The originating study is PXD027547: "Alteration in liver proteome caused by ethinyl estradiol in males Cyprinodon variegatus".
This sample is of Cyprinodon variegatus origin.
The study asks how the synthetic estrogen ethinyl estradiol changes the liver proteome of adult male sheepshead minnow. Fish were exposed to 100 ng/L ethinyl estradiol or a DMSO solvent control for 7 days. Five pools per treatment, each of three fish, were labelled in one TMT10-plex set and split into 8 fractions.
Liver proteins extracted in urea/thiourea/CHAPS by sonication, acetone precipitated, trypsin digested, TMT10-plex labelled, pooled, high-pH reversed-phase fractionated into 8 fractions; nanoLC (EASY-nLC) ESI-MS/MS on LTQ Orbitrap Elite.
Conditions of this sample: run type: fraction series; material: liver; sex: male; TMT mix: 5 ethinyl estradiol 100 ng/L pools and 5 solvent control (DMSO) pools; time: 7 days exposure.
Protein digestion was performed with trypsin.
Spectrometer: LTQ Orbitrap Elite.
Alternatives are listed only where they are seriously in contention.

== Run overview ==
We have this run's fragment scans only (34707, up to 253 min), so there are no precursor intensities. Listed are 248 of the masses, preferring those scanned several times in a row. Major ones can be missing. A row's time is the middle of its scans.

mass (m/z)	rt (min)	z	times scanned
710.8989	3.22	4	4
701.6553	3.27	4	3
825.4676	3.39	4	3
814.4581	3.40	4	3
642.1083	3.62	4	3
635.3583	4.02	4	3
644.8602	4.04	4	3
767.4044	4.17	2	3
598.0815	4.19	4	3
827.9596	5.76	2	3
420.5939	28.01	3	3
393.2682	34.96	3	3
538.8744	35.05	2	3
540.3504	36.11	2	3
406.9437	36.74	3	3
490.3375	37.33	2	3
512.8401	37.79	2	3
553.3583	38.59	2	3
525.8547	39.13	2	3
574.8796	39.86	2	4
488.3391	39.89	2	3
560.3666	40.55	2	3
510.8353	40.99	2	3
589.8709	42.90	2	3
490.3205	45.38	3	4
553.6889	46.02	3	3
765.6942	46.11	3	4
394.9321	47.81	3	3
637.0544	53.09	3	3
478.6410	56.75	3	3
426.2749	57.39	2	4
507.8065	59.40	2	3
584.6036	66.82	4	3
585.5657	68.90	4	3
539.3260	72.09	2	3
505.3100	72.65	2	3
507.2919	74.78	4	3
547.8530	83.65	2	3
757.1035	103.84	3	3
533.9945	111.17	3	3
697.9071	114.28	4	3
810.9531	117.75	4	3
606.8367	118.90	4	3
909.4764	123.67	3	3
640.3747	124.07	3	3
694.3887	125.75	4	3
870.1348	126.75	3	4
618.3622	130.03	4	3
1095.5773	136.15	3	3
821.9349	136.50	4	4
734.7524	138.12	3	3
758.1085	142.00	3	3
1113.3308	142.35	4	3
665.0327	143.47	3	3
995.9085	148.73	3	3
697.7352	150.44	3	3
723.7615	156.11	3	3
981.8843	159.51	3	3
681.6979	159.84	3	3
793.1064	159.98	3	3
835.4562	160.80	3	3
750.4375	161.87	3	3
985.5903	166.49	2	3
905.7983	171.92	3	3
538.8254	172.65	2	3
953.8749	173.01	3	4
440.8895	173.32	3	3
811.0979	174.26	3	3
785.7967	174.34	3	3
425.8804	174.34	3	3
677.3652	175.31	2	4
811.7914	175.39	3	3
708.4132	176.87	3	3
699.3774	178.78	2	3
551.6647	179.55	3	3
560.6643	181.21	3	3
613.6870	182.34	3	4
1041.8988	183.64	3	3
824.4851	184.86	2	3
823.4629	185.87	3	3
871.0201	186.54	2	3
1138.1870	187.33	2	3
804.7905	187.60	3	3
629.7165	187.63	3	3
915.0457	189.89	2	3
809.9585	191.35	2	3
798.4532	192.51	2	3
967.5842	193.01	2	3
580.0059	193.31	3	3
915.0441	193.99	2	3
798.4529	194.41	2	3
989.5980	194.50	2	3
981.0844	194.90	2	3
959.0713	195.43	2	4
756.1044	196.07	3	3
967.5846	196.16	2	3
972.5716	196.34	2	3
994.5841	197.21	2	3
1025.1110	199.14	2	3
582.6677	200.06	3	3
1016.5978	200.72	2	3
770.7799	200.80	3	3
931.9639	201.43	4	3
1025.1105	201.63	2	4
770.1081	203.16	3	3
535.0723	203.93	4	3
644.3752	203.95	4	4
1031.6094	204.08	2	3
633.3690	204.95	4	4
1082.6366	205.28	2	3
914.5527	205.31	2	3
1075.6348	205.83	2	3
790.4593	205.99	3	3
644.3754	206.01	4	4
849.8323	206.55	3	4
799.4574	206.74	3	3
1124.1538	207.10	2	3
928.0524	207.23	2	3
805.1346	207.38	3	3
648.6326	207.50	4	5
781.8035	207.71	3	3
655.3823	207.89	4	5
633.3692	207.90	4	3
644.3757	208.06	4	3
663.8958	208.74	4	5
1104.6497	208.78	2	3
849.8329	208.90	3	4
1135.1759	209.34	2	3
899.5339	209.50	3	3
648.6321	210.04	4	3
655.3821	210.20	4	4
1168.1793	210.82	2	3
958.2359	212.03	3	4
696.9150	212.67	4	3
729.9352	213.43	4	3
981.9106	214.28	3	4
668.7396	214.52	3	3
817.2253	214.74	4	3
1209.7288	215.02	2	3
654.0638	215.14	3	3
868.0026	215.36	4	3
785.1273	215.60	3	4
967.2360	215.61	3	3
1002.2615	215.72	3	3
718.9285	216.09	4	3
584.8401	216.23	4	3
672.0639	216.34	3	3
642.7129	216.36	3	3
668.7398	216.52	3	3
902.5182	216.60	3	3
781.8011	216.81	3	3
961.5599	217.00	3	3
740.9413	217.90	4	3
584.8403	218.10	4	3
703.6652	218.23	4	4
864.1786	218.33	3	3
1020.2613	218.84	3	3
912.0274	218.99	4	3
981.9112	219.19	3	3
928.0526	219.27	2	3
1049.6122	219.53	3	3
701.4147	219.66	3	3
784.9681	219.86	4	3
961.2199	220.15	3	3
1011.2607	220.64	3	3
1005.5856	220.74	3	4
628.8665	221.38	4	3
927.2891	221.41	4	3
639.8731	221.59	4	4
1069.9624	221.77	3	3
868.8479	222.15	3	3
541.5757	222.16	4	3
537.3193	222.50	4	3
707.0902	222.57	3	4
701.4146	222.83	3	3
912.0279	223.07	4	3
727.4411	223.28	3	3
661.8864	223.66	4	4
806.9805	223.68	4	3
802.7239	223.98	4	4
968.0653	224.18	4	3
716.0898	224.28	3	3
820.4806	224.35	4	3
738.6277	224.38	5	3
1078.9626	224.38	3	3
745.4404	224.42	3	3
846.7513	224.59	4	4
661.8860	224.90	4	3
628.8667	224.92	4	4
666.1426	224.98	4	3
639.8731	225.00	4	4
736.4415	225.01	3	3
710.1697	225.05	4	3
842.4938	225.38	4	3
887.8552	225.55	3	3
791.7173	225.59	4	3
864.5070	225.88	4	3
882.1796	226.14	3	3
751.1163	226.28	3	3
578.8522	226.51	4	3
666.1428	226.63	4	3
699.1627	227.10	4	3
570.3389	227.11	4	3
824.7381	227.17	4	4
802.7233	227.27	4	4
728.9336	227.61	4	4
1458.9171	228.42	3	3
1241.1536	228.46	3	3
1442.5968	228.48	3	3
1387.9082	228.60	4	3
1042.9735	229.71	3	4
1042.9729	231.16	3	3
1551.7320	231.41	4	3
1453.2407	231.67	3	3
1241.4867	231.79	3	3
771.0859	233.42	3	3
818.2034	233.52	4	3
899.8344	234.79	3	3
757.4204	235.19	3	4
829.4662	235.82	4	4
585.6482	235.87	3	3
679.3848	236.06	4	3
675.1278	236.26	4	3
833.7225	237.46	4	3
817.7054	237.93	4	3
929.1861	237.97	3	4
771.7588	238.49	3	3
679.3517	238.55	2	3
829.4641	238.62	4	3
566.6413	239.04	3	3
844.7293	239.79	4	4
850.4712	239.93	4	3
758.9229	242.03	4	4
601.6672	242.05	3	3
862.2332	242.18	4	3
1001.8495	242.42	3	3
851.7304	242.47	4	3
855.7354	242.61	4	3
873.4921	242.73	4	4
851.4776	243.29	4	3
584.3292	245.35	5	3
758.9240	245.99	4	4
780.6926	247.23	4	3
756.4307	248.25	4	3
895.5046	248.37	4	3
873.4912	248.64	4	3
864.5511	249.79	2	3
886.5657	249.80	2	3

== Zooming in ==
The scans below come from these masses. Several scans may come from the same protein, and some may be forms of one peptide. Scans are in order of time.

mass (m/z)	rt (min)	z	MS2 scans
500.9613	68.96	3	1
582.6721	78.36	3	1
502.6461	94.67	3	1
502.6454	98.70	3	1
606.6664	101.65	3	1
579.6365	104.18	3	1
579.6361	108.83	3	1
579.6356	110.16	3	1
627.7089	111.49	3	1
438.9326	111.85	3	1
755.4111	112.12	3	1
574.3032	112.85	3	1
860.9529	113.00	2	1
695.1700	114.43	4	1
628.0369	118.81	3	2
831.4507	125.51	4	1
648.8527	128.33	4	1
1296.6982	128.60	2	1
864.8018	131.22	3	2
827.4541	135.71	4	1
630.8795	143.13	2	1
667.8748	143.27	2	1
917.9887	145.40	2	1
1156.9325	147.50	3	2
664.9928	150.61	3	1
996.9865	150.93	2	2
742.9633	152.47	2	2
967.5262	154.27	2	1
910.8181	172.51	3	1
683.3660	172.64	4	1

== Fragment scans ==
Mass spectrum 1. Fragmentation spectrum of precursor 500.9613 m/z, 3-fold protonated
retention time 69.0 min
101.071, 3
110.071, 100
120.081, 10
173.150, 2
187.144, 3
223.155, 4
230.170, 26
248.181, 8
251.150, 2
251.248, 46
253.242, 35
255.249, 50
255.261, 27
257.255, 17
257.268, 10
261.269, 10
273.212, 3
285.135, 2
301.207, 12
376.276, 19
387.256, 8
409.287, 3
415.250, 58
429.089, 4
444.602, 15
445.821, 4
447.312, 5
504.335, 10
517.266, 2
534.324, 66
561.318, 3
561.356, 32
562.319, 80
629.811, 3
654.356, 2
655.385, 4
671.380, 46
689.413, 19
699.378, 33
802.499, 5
Candidate peptides:
#1 [+229.1629]-ANFHIQGGAK[+229.1629] (confidence 99%)
Annotated peaks: 376.28 y1 | 447.31 y2 | 504.34 y3 | 561.36 y4 | 689.41 y5 | 802.50 y6 | 301.21 b1 | 415.25 b2 | 562.32 b3 | 699.38 b4 | 273.21 a1 | 387.26 a2 | 534.32 a3 | 671.38 a4 | 223.16 int(HI-CO) | 251.15 int(HI) | 285.14 int(FH) | 101.07 immonium Q | 110.07 immonium H | 120.08 immonium F | 230.17 tag ion

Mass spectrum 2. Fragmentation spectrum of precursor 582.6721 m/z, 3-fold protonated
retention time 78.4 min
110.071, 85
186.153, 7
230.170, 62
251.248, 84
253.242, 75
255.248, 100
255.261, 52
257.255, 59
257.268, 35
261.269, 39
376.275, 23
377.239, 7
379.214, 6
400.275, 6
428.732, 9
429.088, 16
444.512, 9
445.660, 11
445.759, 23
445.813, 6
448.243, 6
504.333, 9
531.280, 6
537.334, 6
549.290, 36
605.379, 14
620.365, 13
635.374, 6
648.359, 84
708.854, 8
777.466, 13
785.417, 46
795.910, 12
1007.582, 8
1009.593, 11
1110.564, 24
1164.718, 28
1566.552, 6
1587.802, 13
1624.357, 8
Candidate peptides:
#1 [+229.1629]-MSTVHAITATQK[+229.1629] (confidence 99%)
Annotated peaks: 376.28 y1 | 504.33 y2 | 605.38 y3 | 777.47 y5 | 448.24 b2 | 549.29 b3 | 648.36 b4 | 785.42 b5 | 428.73 b6++ | 531.28 b3-H2O | 620.37 a4 | 110.07 immonium H | 230.17 tag ion

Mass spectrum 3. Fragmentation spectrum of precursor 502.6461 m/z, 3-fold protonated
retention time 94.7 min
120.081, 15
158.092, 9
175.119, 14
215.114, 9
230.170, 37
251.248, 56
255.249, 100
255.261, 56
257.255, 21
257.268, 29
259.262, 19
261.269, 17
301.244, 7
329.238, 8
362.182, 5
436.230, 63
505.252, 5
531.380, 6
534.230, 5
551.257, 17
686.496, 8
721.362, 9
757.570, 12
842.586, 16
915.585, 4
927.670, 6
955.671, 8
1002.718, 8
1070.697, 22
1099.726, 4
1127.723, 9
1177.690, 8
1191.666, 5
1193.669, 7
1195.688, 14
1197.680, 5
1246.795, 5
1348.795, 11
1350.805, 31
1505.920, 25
Candidate peptides:
#1 [+229.1629]-VK[+229.1629]VGIN[+0.9840]GFGR (confidence 99%)
Annotated peaks: 175.12 y1 | 436.23 y4 | 551.26 y5 | 721.36 y7 | 1177.69 y9 | 329.24 b1 | 686.50 b2 | 842.59 b4 | 955.67 b5 | 1070.70 b6 | 1127.72 b7 | 158.09 y1-NH3 | 215.11 y2-NH3 | 362.18 y3-NH3 | 534.23 y5-NH3 | 301.24 a1 | 757.57 a3 | 927.67 a5 | 1099.73 a7 | 1505.92 parent | 120.08 immonium F | 230.17 tag ion

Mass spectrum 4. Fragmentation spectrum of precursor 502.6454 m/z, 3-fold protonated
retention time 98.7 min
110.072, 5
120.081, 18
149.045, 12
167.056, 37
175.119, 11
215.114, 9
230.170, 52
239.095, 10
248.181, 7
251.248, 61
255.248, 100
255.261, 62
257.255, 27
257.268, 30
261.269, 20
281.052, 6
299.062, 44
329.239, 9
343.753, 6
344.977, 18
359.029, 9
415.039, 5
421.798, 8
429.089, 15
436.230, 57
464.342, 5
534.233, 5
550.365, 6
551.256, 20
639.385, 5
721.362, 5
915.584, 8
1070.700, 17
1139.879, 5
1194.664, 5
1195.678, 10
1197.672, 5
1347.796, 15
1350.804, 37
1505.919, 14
Same precursor as scan 3, but 4 min later. Shared peaks include scan 3's b1, b6, y1, y4, y5 and y7.
Candidate peptides:
#1 [+229.1629]-VK[+229.1629]VGIN[+0.9840]GFGR (confidence 99%)
Annotated peaks: 175.12 y1 | 436.23 y4 | 551.26 y5 | 721.36 y7 | 329.24 b1 | 343.75 b2++ | 421.80 b4++ | 1070.70 b6 | 215.11 y2-NH3 | 534.23 y5-NH3 | 1505.92 parent | 120.08 immonium F | 230.17 tag ion

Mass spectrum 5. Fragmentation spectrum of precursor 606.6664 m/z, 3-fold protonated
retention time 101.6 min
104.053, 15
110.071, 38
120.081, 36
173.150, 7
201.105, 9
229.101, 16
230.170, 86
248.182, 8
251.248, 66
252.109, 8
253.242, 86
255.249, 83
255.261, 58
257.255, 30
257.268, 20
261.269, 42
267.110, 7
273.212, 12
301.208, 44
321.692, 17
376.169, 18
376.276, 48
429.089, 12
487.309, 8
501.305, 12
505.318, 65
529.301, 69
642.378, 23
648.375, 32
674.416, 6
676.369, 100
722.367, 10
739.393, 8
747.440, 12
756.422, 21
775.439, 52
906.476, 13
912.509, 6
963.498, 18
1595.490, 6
Candidate peptides:
#1 [+229.1629]-APMFVMGVNHEK[+229.1629] (confidence 99%)
Annotated peaks: 376.28 y1 | 505.32 y2 | 642.38 y3 | 321.69 y3++ | 756.42 y4 | 912.51 y6 | 301.21 b1 | 529.30 b3 | 676.37 b4 | 775.44 b5 | 906.48 b6 | 963.50 b7 | 487.31 y2-H2O | 739.39 y4-NH3 | 273.21 a1 | 501.31 a3 | 648.38 a4 | 747.44 a5 | 201.11 int(PM-CO) | 229.10 int(PM) | 252.11 int(NH) | 267.11 int(HE) | 376.17 int(PMF) | 104.05 immonium M | 110.07 immonium H | 120.08 immonium F | 230.17 tag ion

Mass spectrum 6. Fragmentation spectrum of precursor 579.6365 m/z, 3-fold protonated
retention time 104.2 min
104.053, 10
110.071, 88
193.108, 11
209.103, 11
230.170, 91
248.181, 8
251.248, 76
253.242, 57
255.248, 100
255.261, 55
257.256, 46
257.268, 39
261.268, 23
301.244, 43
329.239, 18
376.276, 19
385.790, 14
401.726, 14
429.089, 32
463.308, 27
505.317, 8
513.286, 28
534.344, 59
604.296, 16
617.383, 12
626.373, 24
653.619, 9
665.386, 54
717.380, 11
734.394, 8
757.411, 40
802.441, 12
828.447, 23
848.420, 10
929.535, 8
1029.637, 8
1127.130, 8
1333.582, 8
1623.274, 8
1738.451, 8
Candidate peptides:
#1 [+229.1629]-VC[+57.0215]DLM[+15.9949]AHMASK[+229.1629] (confidence 99%)
Annotated peaks: 376.28 y1 | 463.31 y2 | 534.34 y3 | 665.39 y4 | 802.44 y5 | 401.73 y5++ | 329.24 b1 | 604.30 b3 | 717.38 b4 | 301.24 a1 | 104.05 immonium M | 110.07 immonium H | 230.17 tag ion

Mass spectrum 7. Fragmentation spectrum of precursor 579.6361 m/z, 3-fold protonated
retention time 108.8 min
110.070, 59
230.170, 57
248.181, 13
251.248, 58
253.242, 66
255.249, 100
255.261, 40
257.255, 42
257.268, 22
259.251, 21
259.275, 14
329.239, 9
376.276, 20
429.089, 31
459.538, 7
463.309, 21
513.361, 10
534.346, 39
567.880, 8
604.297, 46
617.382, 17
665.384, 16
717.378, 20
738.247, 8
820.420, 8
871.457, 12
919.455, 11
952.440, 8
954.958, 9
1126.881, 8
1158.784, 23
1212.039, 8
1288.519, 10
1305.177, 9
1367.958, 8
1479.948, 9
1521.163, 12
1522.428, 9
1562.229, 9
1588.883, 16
The same precursor as scan 6, but 5 min later. The peaks in common include that scan's b1, b3, b4, y1, y2, y3 and y4.
Candidate peptides:
#1 [+229.1629]-VC[+57.0215]DLM[+15.9949]AHMASK[+229.1629] (confidence 85%)
#2 [+229.1629]-VC[+57.0215]DLMAHM[+15.9949]ASK[+229.1629] (confidence 10%)
The peaks do not settle the modification site.
Annotated peaks (best match): 376.28 y1 | 463.31 y2 | 534.35 y3 | 665.38 y4 | 329.24 b1 | 604.30 b3 | 717.38 b4 | 871.46 b6-CH4SO | 110.07 immonium H | 230.17 tag ion

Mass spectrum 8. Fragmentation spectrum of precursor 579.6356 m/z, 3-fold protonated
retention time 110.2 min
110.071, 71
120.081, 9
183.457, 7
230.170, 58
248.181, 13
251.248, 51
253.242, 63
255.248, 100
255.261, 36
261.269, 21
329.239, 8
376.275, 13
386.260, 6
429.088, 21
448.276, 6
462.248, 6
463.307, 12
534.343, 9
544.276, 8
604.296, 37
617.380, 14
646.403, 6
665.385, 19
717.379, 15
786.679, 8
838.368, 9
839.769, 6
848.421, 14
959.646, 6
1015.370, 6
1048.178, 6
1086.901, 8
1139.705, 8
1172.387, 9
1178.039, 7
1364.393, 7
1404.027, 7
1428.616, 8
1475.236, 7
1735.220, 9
The same precursor as scan 7. Recurring here: that scan's b1, b3, b4, y1, y2, y3 and y4.
Candidate peptides:
#1 [+229.1629]-VC[+57.0215]DLM[+15.9949]AHMASK[+229.1629] (confidence 60%)
#2 [+229.1629]-VC[+57.0215]DLMAHM[+15.9949]ASK[+229.1629] (confidence 25%)
#3 [+229.1629]-VC[+57.0215]DLMAH[+15.9949]MASK[+229.1629] (confidence 10%)
The peaks do not settle the modification site.
Annotated peaks (best match): 376.28 y1 | 463.31 y2 | 534.34 y3 | 665.39 y4 | 329.24 b1 | 604.30 b3 | 717.38 b4 | 110.07 immonium H | 230.17 tag ion

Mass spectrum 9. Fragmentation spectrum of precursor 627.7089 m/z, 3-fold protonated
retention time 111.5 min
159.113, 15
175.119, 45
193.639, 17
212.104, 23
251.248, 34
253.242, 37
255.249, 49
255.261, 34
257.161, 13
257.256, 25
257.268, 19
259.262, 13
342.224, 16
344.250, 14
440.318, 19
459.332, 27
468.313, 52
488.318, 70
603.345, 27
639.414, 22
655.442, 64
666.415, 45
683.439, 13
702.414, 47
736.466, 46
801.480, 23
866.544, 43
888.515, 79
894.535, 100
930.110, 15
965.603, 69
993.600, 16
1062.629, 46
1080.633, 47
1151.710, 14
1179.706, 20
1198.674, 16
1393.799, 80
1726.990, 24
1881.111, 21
Candidate peptides:
#1 [+229.1629]-RVPTPNVSVVDLTVR (confidence 99%)
Annotated peaks: 175.12 y1 | 488.32 y4 | 603.35 y5 | 702.41 y6 | 801.48 y7 | 888.52 y8 | 1198.67 y11 | 193.64 b1++ | 683.44 b4 | 342.22 b4++ | 894.54 b6 | 993.60 b7 | 1080.63 b8 | 1179.71 b9 | 1393.80 b11 | 257.16 y2-NH3 | 468.31 b2-NH3 | 666.42 b4-NH3 | 1062.63 b8-H2O | 655.44 a4 | 866.54 a6 | 965.60 a7 | 1151.71 a9 | 1881.11 parent | 212.10 int(PN)

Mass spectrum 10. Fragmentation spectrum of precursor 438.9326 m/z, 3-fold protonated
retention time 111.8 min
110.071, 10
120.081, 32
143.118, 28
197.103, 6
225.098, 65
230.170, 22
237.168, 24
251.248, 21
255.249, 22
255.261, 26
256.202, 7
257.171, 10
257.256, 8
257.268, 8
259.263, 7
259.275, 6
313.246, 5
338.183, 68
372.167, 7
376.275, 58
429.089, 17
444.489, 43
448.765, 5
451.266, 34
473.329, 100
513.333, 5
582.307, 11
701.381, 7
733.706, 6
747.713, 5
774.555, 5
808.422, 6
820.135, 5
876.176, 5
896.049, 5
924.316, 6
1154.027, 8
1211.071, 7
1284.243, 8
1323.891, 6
Candidate peptides:
#1 SHILMFLPK[+229.1629] (confidence 99%)
Annotated peaks: 376.28 y1 | 473.33 y2 | 237.17 y2++ | 225.10 b2 | 338.18 b3 | 451.27 b4 | 582.31 b5 | 197.10 a2 | 110.07 immonium H | 120.08 immonium F | 230.17 tag ion

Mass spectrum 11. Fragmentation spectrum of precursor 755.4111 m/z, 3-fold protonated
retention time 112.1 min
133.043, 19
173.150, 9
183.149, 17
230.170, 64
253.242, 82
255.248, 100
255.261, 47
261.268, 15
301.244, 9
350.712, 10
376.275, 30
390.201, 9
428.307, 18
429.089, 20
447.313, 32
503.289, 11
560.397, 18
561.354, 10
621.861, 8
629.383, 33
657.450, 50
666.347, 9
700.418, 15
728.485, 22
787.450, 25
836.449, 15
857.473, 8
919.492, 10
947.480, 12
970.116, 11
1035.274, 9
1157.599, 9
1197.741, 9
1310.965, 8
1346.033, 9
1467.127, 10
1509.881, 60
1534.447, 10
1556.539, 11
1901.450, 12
Candidate peptides:
#1 [+229.1629]-VVSNASC[+57.0215]TTNC[+57.0215]LAPLAK[+229.1629] (confidence 99%)
Annotated peaks: 376.28 y1 | 447.31 y2 | 560.40 y3 | 657.45 y4 | 728.49 y5 | 428.31 b2 | 629.38 b4 | 700.42 b5 | 787.45 b6 | 947.48 b7 | 301.24 a1 | 919.49 a7 | 133.04 immonium C(cam) | 230.17 tag ion

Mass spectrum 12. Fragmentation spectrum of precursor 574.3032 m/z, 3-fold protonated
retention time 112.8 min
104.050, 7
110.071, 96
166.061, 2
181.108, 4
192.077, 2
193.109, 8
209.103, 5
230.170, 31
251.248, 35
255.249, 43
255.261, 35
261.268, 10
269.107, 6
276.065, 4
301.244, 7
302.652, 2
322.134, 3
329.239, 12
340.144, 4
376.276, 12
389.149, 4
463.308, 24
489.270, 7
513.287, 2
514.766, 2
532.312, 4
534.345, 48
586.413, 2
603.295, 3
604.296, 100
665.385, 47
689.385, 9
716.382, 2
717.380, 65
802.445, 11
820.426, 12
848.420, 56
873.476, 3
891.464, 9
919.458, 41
Relative to scan 7, the neutral mass is about 16.00 Da lighter. The peaks in common include scan 7's b1, b3, b4, y1, y2, y3 and y4.
Candidate peptides:
#1 [+229.1629]-VC[+57.0215]DLMAHMASK[+229.1629] (confidence 99%)
Annotated peaks: 376.28 y1 | 463.31 y2 | 534.35 y3 | 665.39 y4 | 802.45 y5 | 873.48 y6 | 329.24 b1 | 489.27 b2 | 604.30 b3 | 717.38 b4 | 848.42 b5 | 919.46 b6 | 301.24 a1 | 689.39 a4 | 820.43 a5 | 891.46 a6 | 181.11 int(AH-CO) | 209.10 int(AH) | 269.11 int(HM) | 276.07 int(C[+57.0215]D) | 340.14 int(MAH) | 389.15 int(C[+57.0215]DL) | 104.05 immonium M | 110.07 immonium H | 230.17 tag ion

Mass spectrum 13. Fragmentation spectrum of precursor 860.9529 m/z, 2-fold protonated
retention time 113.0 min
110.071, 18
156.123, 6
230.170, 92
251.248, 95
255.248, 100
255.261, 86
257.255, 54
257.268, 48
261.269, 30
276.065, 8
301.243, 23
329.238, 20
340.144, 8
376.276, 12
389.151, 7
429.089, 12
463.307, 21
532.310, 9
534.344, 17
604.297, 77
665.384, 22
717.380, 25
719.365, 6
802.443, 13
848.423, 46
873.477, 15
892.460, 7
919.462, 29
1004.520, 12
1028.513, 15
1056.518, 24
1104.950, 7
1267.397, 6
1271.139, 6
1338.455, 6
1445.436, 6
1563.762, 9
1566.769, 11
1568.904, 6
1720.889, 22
The same neutral mass as scan 12, at another charge and at about the same time. Shared peaks include that scan's b5, b6, y1, y2, y3, y4, y5 and y6.
Candidate peptides:
#1 [+229.1629]-VC[+57.0215]DLMAHMASK[+229.1629] (confidence 99%)
Annotated peaks: 376.28 y1 | 463.31 y2 | 534.34 y3 | 665.38 y4 | 802.44 y5 | 873.48 y6 | 1004.52 y7 | 329.24 b1 | 604.30 b3 | 717.38 b4 | 848.42 b5 | 919.46 b6 | 1056.52 b7 | 301.24 a1 | 1720.89 parent | 340.14 int(MAH) | 389.15 int(C[+57.0215]DL) | 110.07 immonium H | 230.17 tag ion

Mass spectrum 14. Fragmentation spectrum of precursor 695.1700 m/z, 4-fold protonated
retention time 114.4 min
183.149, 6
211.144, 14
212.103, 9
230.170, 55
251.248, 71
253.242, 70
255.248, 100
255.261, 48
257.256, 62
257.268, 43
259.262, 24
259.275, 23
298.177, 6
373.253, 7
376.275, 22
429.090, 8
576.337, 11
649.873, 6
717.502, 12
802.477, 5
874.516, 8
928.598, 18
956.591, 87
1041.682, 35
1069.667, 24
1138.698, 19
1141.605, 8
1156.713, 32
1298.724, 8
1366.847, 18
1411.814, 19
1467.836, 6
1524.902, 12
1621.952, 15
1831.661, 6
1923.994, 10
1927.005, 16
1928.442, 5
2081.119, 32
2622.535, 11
Candidate peptides:
#1 [+229.1629]-SK[+229.1629]APNISPLLFTSDK[+229.1629]DK[+229.1629] (confidence 99%)
Annotated peaks: 376.28 y1 | 576.34 y6++ | 1298.72 y7 | 649.87 y7++ | 1411.81 y8 | 1524.90 y9 | 1621.95 y10 | 373.25 b3++ | 956.59 b5 | 1069.67 b6 | 1156.71 b7 | 1366.85 b9 | 802.48 y10-H2O++ | 1138.70 b7-H2O | 717.50 a3 | 928.60 a5 | 1041.68 a6 | 298.18 int(ISP) | 230.17 tag ion

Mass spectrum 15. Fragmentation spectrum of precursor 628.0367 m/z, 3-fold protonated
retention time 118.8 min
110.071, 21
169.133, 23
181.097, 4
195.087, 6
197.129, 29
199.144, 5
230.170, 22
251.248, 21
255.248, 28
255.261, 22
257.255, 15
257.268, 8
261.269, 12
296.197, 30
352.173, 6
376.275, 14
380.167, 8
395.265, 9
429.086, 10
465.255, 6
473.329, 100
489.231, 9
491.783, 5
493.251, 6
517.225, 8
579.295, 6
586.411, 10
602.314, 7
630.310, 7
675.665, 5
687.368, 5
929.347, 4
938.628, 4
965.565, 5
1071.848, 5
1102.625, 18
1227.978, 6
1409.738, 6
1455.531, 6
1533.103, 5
Candidate peptides:
#1 [+42.0106]-MLPVVVVHGGAGHIPK[+229.1629] (confidence 90%)
Annotated peaks: 376.28 y1 | 473.33 y2 | 586.41 y3 | 965.57 y8 | 1102.63 b11 | 465.26 b4-H2O | 296.20 int(PVV) | 395.27 int(PVVV) | 110.07 immonium H | 230.17 tag ion

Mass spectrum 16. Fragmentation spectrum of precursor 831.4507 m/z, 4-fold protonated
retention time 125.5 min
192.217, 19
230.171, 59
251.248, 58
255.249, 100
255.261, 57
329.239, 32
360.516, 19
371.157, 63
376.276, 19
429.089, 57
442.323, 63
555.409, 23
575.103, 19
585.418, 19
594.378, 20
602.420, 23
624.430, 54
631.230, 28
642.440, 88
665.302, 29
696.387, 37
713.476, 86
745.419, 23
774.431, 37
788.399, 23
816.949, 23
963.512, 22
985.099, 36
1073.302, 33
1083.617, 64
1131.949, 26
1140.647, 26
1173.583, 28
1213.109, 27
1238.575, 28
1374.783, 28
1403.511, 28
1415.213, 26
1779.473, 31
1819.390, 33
Candidate peptides:
#1 [+229.1629]-VIISAPSADAPM[+15.9949]FVMGVNHEK[+229.1629]YDK[+229.1629] (confidence 50%)
#2 [+229.1629]-VIISAPSADAPMFVM[+15.9949]GVNHEK[+229.1629]YDK[+229.1629] (confidence 40%)
The peaks do not settle the modification site.
Annotated peaks (best match): 376.28 y1 | 696.39 y7++ | 774.43 y9++ | 329.24 b1 | 442.32 b2 | 555.41 b3 | 642.44 b4 | 713.48 b5 | 1083.62 b9 | 624.43 b4-H2O | 371.16 int(PSAD) | 230.17 tag ion

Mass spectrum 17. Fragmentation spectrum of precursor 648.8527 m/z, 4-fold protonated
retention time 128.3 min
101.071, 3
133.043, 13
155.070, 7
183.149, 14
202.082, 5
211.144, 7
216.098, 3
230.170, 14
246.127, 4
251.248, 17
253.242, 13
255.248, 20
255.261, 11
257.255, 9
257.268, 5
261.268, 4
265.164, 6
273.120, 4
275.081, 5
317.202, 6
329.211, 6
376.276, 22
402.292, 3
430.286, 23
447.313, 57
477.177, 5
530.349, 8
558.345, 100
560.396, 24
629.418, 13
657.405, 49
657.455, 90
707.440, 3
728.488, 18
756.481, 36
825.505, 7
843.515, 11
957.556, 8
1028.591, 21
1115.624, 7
Relative to scan 11, this peptide measures about 328.17 Da heavier. Shared peaks include that scan's y1, y2, y3, y4 and y5. Shifted by that mass: that scan's b2 to 756.48 (b5 here), b4 to 957.56 (b7 here), b5 to 1028.59 (b8 here), b6 to 1115.62 (b9 here).
Candidate peptides:
#1 [+229.1629]-SLQVVSNASC[+57.0215]TTNC[+57.0215]LAPLAK[+229.1629] (confidence 99%)
Annotated peaks: 376.28 y1 | 447.31 y2 | 560.40 y3 | 657.46 y4 | 728.49 y5 | 317.20 b1 | 430.29 b2 | 558.35 b3 | 756.48 b5 | 843.52 b6 | 957.56 b7 | 1028.59 b8 | 1115.62 b9 | 825.51 b6-H2O | 402.29 a2 | 530.35 a3 | 183.15 int(PL-CO) | 202.08 int(SN) | 211.14 int(PL) | 216.10 int(TN) | 273.12 int(SNA) | 275.08 int(NC[+57.0215]) | 477.18 int(C[+57.0215]TTN) | 101.07 immonium Q | 133.04 immonium C(cam) | 230.17 tag ion

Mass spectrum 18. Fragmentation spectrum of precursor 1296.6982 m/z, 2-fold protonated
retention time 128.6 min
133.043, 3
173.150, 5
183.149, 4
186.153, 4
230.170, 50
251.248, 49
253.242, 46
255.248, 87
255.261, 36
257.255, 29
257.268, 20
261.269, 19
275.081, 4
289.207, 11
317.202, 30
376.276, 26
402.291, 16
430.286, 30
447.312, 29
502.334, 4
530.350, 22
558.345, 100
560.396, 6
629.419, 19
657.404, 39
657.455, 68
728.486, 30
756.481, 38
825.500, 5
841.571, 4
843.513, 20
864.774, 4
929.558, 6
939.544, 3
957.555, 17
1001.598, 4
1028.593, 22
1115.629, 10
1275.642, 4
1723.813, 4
The same neutral mass as scan 17, in a different charge state and at about the same time. Recurring here: that scan's b7, b8, b9, y1, y2, y3, y4 and y5.
Candidate peptides:
#1 [+229.1629]-SLQVVSNASC[+57.0215]TTNC[+57.0215]LAPLAK[+229.1629] (confidence 99%)
Annotated peaks: 376.28 y1 | 447.31 y2 | 560.40 y3 | 657.46 y4 | 728.49 y5 | 841.57 y6 | 1001.60 y7 | 317.20 b1 | 430.29 b2 | 558.35 b3 | 756.48 b5 | 843.51 b6 | 957.56 b7 | 1028.59 b8 | 1115.63 b9 | 825.50 b6-H2O | 939.54 b7-H2O | 289.21 a1 | 402.29 a2 | 530.35 a3 | 929.56 a7 | 275.08 int(NC[+57.0215]) | 133.04 immonium C(cam) | 230.17 tag ion

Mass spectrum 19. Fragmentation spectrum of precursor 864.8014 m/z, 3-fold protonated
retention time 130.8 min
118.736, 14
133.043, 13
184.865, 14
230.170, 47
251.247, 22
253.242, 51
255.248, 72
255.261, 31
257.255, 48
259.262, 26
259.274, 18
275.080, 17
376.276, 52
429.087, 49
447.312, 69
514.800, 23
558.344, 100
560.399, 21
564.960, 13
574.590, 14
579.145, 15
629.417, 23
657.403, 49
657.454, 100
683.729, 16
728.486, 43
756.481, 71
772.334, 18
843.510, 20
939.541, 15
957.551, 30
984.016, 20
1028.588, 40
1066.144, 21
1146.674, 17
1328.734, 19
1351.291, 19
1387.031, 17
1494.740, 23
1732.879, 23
The same neutral mass as scan 18, in a different charge state, but 2 min later. Recurring here: that scan's b6, b7, b8, y1, y2, y3, y4 and y5.
Candidate peptides:
#1 [+229.1629]-SLQVVSNASC[+57.0215]TTNC[+57.0215]LAPLAK[+229.1629] (confidence 99%)
Annotated peaks: 376.28 y1 | 447.31 y2 | 560.40 y3 | 657.45 y4 | 728.49 y5 | 558.34 b3 | 657.40 b4 | 756.48 b5 | 843.51 b6 | 957.55 b7 | 1028.59 b8 | 1732.88 y14-NH3 | 939.54 b7-H2O | 629.42 a4 | 275.08 int(NC[+57.0215]) | 133.04 immonium C(cam) | 230.17 tag ion

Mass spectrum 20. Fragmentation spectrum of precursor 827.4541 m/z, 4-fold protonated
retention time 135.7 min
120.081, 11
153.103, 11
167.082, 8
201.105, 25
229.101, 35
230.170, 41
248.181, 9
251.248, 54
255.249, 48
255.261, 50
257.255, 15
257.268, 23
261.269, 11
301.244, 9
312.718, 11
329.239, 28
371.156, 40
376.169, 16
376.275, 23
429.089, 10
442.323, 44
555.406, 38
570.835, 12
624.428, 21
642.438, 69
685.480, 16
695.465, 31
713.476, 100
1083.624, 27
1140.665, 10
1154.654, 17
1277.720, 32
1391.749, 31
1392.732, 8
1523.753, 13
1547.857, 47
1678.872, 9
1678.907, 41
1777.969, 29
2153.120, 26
Candidate peptides:
#1 [+229.1629]-VIISAPSADAPMFVMGVNHEK[+229.1629]YDK[+229.1629] (confidence 99%)
Annotated peaks: 376.28 y1 | 1140.67 y5 | 570.84 y5++ | 1277.72 y6 | 1547.86 y9 | 1678.91 y10 | 1777.97 y11 | 2153.12 y14 | 329.24 b1 | 442.32 b2 | 555.41 b3 | 642.44 b4 | 713.48 b5 | 1083.62 b9 | 1154.65 b10 | 624.43 b4-H2O | 695.47 b5-H2O | 301.24 a1 | 685.48 a5 | 201.11 int(PM-CO) | 229.10 int(PM) | 371.16 int(PSAD) | 376.17 int(PMF) | 120.08 immonium F | 230.17 tag ion

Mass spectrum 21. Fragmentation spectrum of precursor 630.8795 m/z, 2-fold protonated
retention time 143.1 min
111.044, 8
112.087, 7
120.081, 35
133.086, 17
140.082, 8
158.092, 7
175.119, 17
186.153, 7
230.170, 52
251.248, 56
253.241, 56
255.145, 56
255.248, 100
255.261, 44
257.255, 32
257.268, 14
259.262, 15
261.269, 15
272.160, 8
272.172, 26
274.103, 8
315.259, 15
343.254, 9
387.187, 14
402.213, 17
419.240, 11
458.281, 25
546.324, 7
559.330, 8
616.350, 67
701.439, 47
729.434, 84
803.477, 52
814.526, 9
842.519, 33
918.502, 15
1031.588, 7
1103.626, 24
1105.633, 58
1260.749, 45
Candidate peptides:
#1 [+229.1629]-LDTGLLFPR (confidence 99%)
Annotated peaks: 175.12 y1 | 272.17 y2 | 419.24 y3 | 803.48 y7 | 918.50 y8 | 343.25 b1 | 458.28 b2 | 559.33 b3 | 616.35 b4 | 729.43 b5 | 842.52 b6 | 158.09 y1-NH3 | 255.15 y2-NH3 | 402.21 y3-NH3 | 315.26 a1 | 701.44 a5 | 814.53 a6 | 1260.75 parent | 272.16 int(TGL) | 274.10 int(DTG) | 387.19 int(DTGL) | 112.09 immonium R-NH3 | 120.08 immonium F | 230.17 tag ion

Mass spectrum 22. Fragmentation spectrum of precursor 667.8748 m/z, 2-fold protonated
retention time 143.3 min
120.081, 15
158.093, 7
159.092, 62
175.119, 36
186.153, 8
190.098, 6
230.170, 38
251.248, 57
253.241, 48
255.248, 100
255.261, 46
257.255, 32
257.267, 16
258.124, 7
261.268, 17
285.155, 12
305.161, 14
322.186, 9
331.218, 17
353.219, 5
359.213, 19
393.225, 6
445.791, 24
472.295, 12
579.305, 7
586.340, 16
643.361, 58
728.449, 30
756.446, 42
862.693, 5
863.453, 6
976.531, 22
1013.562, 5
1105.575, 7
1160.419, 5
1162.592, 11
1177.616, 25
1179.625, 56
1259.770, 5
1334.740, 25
Candidate peptides:
#1 [+229.1629]-ELNGLWAFR (confidence 99%)
Annotated peaks: 175.12 y1 | 322.19 y2 | 393.23 y3 | 579.31 y4 | 863.45 y7 | 976.53 y8 | 359.21 b1 | 472.30 b2 | 586.34 b3 | 643.36 b4 | 756.45 b5 | 1013.56 b7 | 158.09 y1-NH3 | 305.16 y2-NH3 | 331.22 a1 | 728.45 a5 | 1334.74 parent | 285.16 int(LNG) | 120.08 immonium F | 159.09 immonium W | 230.17 tag ion

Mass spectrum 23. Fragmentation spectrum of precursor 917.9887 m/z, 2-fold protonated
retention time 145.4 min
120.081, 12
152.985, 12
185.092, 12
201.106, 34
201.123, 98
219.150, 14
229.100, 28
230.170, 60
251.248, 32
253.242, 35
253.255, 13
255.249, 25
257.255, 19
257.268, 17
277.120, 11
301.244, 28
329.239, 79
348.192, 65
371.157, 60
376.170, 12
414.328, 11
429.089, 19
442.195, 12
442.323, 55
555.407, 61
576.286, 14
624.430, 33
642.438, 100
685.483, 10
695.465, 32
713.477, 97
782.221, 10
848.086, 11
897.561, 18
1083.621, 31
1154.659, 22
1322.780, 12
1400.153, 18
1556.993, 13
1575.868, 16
Against scan 20, the neutral mass is about 1471.82 Da lighter. The peaks in common include scan 20's b1, b2, b3, b4, b5, b9 and b10.
Candidate peptides:
#1 [+229.1629]-VIISAPSADAPMFVMG (confidence 99%)
Annotated peaks: 329.24 b1 | 442.32 b2 | 555.41 b3 | 642.44 b4 | 713.48 b5 | 897.56 b7 | 1083.62 b9 | 1154.66 b10 | 624.43 b4-H2O | 695.47 b5-H2O | 301.24 a1 | 414.33 a2 | 685.48 a5 | 185.09 int(PS) | 201.11 int(PM-CO) | 201.12 int(IS) | 229.10 int(PM) | 371.16 int(PSAD) | 376.17 int(PMF) | 442.20 int(PSADA) | 120.08 immonium F | 230.17 tag ion

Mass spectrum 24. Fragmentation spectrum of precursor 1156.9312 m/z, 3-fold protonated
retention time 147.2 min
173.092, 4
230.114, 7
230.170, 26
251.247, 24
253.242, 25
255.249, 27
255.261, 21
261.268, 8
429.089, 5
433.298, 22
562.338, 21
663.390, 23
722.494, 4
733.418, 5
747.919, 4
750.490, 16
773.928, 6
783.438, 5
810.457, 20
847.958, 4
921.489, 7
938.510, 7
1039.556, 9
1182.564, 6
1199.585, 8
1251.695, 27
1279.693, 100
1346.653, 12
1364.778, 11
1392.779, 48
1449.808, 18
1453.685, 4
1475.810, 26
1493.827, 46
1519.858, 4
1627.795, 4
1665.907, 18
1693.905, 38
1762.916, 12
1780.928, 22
Candidate peptides:
#1 [+229.1629]-YK[+229.1629]PESSEITAESITQFC[+57.0215]TQFTEGK[+229.1629] (confidence 99%)
Annotated peaks: 433.30 y2 | 562.34 y3 | 663.39 y4 | 810.46 y5 | 938.51 y6 | 1039.56 y7 | 1199.59 y8 | 1346.65 y9 | 750.49 b2 | 1279.69 b7 | 1392.78 b8 | 1493.83 b9 | 1693.91 b11 | 1780.93 b12 | 921.49 y6-NH3 | 1182.56 y8-NH3 | 1475.81 b9-H2O | 773.93 b10-H2O++ | 1762.92 b12-H2O | 722.49 a2 | 1251.70 a7 | 1364.78 a8 | 1665.91 a11 | 173.09 int(TA) | 230.11 int(TQ) | 230.17 tag ion

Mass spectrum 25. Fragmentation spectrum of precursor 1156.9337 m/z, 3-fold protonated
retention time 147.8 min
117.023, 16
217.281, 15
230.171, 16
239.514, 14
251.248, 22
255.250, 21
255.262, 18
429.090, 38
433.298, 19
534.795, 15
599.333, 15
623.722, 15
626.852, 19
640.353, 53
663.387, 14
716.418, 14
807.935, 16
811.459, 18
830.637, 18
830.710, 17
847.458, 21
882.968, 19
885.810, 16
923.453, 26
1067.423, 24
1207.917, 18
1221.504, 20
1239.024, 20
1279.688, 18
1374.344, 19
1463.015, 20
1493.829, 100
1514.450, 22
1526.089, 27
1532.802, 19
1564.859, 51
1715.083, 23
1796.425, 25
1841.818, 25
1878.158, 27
Same precursor as scan 24. Recurring here: that scan's b7, b9, y2 and y4.
Candidate peptides:
#1 [+229.1629]-YK[+229.1629]PESSEITAESITQFC[+57.0215]TQFTEGK[+229.1629] (confidence 90%)
Annotated peaks: 433.30 y2 | 663.39 y4 | 1279.69 b7 | 640.35 b7++ | 1493.83 b9 | 1564.86 b10 | 847.46 b11++ | 230.17 tag ion

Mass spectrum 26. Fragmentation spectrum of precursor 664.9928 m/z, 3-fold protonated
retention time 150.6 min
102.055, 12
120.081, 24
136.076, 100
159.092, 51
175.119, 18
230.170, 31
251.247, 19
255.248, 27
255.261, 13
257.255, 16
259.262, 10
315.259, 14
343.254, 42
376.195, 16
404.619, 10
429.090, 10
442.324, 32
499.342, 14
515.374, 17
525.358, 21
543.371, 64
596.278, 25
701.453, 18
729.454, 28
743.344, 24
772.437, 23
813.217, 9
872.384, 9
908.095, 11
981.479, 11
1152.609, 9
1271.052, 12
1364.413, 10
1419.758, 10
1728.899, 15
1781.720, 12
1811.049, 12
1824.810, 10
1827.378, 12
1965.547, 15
Candidate peptides:
#1 [+229.1629]-LVTWYDNEFGYSNR (confidence 99%)
Annotated peaks: 175.12 y1 | 376.20 y3 | 596.28 y5 | 743.34 y6 | 872.38 y7 | 343.25 b1 | 442.32 b2 | 543.37 b3 | 729.45 b4 | 525.36 b3-H2O | 315.26 a1 | 515.37 a3 | 701.45 a4 | 102.06 immonium E | 120.08 immonium F | 136.08 immonium Y | 159.09 immonium W | 230.17 tag ion

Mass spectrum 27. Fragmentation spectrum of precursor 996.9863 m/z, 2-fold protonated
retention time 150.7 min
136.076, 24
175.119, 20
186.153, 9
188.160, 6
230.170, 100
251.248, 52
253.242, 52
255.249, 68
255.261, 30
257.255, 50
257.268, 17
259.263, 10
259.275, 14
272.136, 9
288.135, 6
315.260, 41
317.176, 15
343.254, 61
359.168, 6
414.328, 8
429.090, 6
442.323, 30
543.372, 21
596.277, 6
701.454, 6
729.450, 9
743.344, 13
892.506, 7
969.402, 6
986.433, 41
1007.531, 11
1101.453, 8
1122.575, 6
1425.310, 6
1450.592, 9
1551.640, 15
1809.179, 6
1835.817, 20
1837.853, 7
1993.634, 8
The same neutral mass as scan 26, in a different charge state and at about the same time. Shared peaks include that scan's b1, b2, b3, b4, y1, y5 and y6.
Candidate peptides:
#1 [+229.1629]-LVTWYDNEFGYSNR (confidence 99%)
Annotated peaks: 175.12 y1 | 596.28 y5 | 743.34 y6 | 986.43 y8 | 1101.45 y9 | 1450.59 y11 | 1551.64 y12 | 343.25 b1 | 442.32 b2 | 543.37 b3 | 729.45 b4 | 892.51 b5 | 1007.53 b6 | 272.14 y2-NH3 | 359.17 y3-NH3 | 969.40 y8-NH3 | 315.26 a1 | 414.33 a2 | 701.45 a4 | 288.14 int(TW) | 136.08 immonium Y | 230.17 tag ion

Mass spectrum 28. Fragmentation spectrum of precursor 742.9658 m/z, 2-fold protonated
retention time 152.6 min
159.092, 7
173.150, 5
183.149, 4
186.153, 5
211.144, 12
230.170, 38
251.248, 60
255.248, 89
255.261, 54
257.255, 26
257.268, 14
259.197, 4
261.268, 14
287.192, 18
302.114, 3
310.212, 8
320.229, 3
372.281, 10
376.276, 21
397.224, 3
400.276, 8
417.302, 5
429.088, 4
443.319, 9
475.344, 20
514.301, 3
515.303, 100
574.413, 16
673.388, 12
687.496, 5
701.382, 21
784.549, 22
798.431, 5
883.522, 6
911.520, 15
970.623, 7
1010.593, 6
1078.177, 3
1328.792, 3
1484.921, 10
Candidate peptides:
#1 [+229.1629]-GLDWPLVVK[+229.1629] (confidence 99%)
Annotated peaks: 376.28 y1 | 475.34 y2 | 574.41 y3 | 687.50 y4 | 784.55 y5 | 970.62 y6 | 287.19 b1 | 400.28 b2 | 515.30 b3 | 701.38 b4 | 798.43 b5 | 911.52 b6 | 1010.59 b7 | 259.20 a1 | 372.28 a2 | 673.39 a4 | 883.52 a6 | 1484.92 parent | 183.15 int(PL-CO) | 211.14 int(PL) | 302.11 int(DW) | 310.21 int(PLV) | 397.22 int(WPL) | 159.09 immonium W | 230.17 tag ion

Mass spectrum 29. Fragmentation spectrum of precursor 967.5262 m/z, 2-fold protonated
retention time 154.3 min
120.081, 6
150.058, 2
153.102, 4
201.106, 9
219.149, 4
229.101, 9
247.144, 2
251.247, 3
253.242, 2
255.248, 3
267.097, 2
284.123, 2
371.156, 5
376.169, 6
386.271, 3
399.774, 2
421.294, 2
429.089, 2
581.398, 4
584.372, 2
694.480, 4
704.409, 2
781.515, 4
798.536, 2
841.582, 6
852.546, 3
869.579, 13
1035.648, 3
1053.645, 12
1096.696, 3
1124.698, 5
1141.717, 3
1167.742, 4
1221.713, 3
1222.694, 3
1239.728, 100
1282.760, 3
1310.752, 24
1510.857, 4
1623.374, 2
Candidate peptides:
#1 [+229.1629]-RVIISAPSADAPMFVM (confidence 99%)
Annotated peaks: 150.06 y1 | 386.27 b1 | 798.54 b5 | 869.58 b6 | 1053.65 b8 | 1124.70 b9 | 1239.73 b10 | 1310.75 b11 | 704.41 b12++ | 581.40 b3-NH3 | 694.48 b4-NH3 | 781.52 b5-NH3 | 852.55 b6-NH3 | 1035.65 b8-H2O | 1221.71 b10-H2O | 1222.69 b10-NH3 | 841.58 a6 | 1096.70 a9 | 1282.76 a11 | 201.11 int(PM-CO) | 219.15 int(FV-CO) | 229.10 int(PM) | 247.14 int(FV) | 284.12 int(DAP) | 371.16 int(PSAD) | 376.17 int(PMF) | 120.08 immonium F

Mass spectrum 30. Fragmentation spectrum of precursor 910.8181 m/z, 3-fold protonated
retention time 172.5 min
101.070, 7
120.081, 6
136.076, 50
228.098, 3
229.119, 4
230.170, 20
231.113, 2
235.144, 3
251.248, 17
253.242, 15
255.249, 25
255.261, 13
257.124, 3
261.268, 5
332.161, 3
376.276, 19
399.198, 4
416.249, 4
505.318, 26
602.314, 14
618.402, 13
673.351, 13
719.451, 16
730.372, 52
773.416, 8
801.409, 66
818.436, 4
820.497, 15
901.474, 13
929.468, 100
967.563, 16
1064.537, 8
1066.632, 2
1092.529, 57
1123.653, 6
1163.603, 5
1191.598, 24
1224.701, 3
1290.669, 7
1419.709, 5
Candidate peptides:
#1 [+229.1629]-WGEAGAQYVVESTGVFTTIEK[+229.1629] (confidence 99%)
Annotated peaks: 376.28 y1 | 505.32 y2 | 618.40 y3 | 719.45 y4 | 820.50 y5 | 967.56 y6 | 1066.63 y7 | 1123.65 y8 | 1224.70 y9 | 416.25 b1 | 602.31 b3 | 673.35 b4 | 730.37 b5 | 801.41 b6 | 929.47 b7 | 1092.53 b8 | 1191.60 b9 | 1290.67 b10 | 1419.71 b11 | 773.42 a6 | 901.47 a7 | 1064.54 a8 | 1163.60 a9 | 229.12 int(VE) | 257.12 int(GAQ) | 101.07 immonium Q | 120.08 immonium F | 136.08 immonium Y | 230.17 tag ion

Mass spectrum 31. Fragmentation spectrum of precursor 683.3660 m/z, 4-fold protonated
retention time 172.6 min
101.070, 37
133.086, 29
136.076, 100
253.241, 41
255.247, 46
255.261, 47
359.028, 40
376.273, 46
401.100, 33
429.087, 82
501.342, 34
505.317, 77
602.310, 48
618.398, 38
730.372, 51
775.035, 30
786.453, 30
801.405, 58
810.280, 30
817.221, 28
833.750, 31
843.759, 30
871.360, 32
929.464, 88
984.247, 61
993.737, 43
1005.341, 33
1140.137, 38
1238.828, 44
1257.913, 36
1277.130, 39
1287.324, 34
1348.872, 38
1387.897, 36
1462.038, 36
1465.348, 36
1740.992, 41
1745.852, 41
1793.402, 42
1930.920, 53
Same neutral mass as scan 30, in a different charge state and at about the same time. The peaks in common include scan 30's b3, b5, b6, b7, y1, y2 and y3.
Candidate peptides:
#1 [+229.1629]-WGEAGAQYVVESTGVFTTIEK[+229.1629] (confidence 90%)
Annotated peaks: 376.27 y1 | 505.32 y2 | 618.40 y3 | 602.31 b3 | 730.37 b5 | 801.41 b6 | 929.46 b7 | 1745.85 b15-H2O | 101.07 immonium Q | 136.08 immonium Y

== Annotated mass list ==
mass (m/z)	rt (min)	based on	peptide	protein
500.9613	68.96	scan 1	[+229.1629]-ANFHIQGGAK[+229.1629]	a variant or close relative of Glyceraldehyde-3-phosphate dehydrogenase (A0A3Q2G876)
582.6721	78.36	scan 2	[+229.1629]-MSTVHAITATQK[+229.1629]	Glyceraldehyde-3-phosphate dehydrogenase (A0A3Q2G876)
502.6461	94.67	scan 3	[+229.1629]-VK[+229.1629]VGIN[+0.9840]GFGR	Glyceraldehyde-3-phosphate dehydrogenase (A0A3Q2G876)
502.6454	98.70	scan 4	[+229.1629]-VK[+229.1629]VGIN[+0.9840]GFGR	Glyceraldehyde-3-phosphate dehydrogenase (A0A3Q2G876)
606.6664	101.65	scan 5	[+229.1629]-APMFVMGVNHEK[+229.1629]	Glyceraldehyde-3-phosphate dehydrogenase (A0A3Q2G876)
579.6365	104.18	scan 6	[+229.1629]-VC[+57.0215]DLM[+15.9949]AHMASK[+229.1629]	Glyceraldehyde-3-phosphate dehydrogenase (A0A3Q2G876)
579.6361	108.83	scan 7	[+229.1629]-VC[+57.0215]DLM[+15.9949]AHMASK[+229.1629] (site uncertain)	Glyceraldehyde-3-phosphate dehydrogenase (A0A3Q2G876)
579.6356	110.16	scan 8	[+229.1629]-VC[+57.0215]DLM[+15.9949]AHMASK[+229.1629] (site uncertain)	Glyceraldehyde-3-phosphate dehydrogenase (A0A3Q2G876)
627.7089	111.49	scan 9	[+229.1629]-RVPTPNVSVVDLTVR	Glyceraldehyde-3-phosphate dehydrogenase (A0A3Q2G876)
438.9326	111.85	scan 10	SHILMFLPK[+229.1629]	Protein disulfide-isomerase (A0A3Q2CL87)
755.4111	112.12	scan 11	[+229.1629]-VVSNASC[+57.0215]TTNC[+57.0215]LAPLAK[+229.1629]	Glyceraldehyde-3-phosphate dehydrogenase (A0A3Q2G876)
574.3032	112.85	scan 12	[+229.1629]-VC[+57.0215]DLMAHMASK[+229.1629]	Glyceraldehyde-3-phosphate dehydrogenase (A0A3Q2G876)
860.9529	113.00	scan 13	[+229.1629]-VC[+57.0215]DLMAHMASK[+229.1629]	Glyceraldehyde-3-phosphate dehydrogenase (A0A3Q2G876)
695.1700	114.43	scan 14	[+229.1629]-SK[+229.1629]APNISPLLFTSDK[+229.1629]DK[+229.1629]	CDGSH iron-sulfur domain-containing protein 3, mitochondrial-like (A0A3Q2CLV8)
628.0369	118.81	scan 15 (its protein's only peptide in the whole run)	[+42.0106]-MLPVVVVHGGAGHIPK[+229.1629]	Isoaspartyl peptidase/L-asparaginase (A0A3Q2D7G8) (rests on one peptide)
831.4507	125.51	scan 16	[+229.1629]-VIISAPSADAPM[+15.9949]FVMGVNHEK[+229.1629]YDK[+229.1629] (site uncertain)	Glyceraldehyde-3-phosphate dehydrogenase (A0A3Q2G876)
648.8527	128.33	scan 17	[+229.1629]-SLQVVSNASC[+57.0215]TTNC[+57.0215]LAPLAK[+229.1629]	Glyceraldehyde-3-phosphate dehydrogenase (A0A3Q2G876)
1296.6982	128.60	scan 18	[+229.1629]-SLQVVSNASC[+57.0215]TTNC[+57.0215]LAPLAK[+229.1629]	Glyceraldehyde-3-phosphate dehydrogenase (A0A3Q2G876)
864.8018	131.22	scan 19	[+229.1629]-SLQVVSNASC[+57.0215]TTNC[+57.0215]LAPLAK[+229.1629]	Glyceraldehyde-3-phosphate dehydrogenase (A0A3Q2G876)
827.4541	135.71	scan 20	[+229.1629]-VIISAPSADAPMFVMGVNHEK[+229.1629]YDK[+229.1629]	Glyceraldehyde-3-phosphate dehydrogenase (A0A3Q2G876)
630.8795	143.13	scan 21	[+229.1629]-LDTGLLFPR	Beta-glucuronidase (A0A3Q2D076)
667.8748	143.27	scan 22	[+229.1629]-ELNGLWAFR	Beta-glucuronidase (A0A3Q2D076)
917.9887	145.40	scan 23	[+229.1629]-VIISAPSADAPMFVMG	Glyceraldehyde-3-phosphate dehydrogenase (A0A3Q2G876)
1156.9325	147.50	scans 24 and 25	[+229.1629]-YK[+229.1629]PESSEITAESITQFC[+57.0215]TQFTEGK[+229.1629]	Protein disulfide-isomerase (A0A3Q2CL87)
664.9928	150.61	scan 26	[+229.1629]-LVTWYDNEFGYSNR	Glyceraldehyde-3-phosphate dehydrogenase (A0A3Q2G876)
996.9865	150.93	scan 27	[+229.1629]-LVTWYDNEFGYSNR	Glyceraldehyde-3-phosphate dehydrogenase (A0A3Q2G876)
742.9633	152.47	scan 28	[+229.1629]-GLDWPLVVK[+229.1629]	Beta-glucuronidase (A0A3Q2D076)
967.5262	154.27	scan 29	[+229.1629]-RVIISAPSADAPMFVM	Glyceraldehyde-3-phosphate dehydrogenase (A0A3Q2G876)
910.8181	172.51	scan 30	[+229.1629]-WGEAGAQYVVESTGVFTTIEK[+229.1629]	Glyceraldehyde-3-phosphate dehydrogenase (A0A3Q2G876)
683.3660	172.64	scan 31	[+229.1629]-WGEAGAQYVVESTGVFTTIEK[+229.1629]	Glyceraldehyde-3-phosphate dehydrogenase (A0A3Q2G876)

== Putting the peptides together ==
- Scans 1, 2, 3, 4, 5, 6, 7, 8, 9, 11, 12, 13, 16, 17, 18, 19, 20, 23, 26, 27, 29, 30 and 31: 13 peptides of Glyceraldehyde-3-phosphate dehydrogenase (A0A3Q2G876) or of its close relatives.
- Scans 10, 24 and 25: 2 peptides of Protein disulfide-isomerase (A0A3Q2CL87). These scans cover residues 254-262 and 326-349 of its 512 residues.
- Scans 21, 22 and 28: 3 peptides of Beta-glucuronidase (A0A3Q2D076). These scans cover residues 17-25, 34-42 and 353-361 of its 639 residues.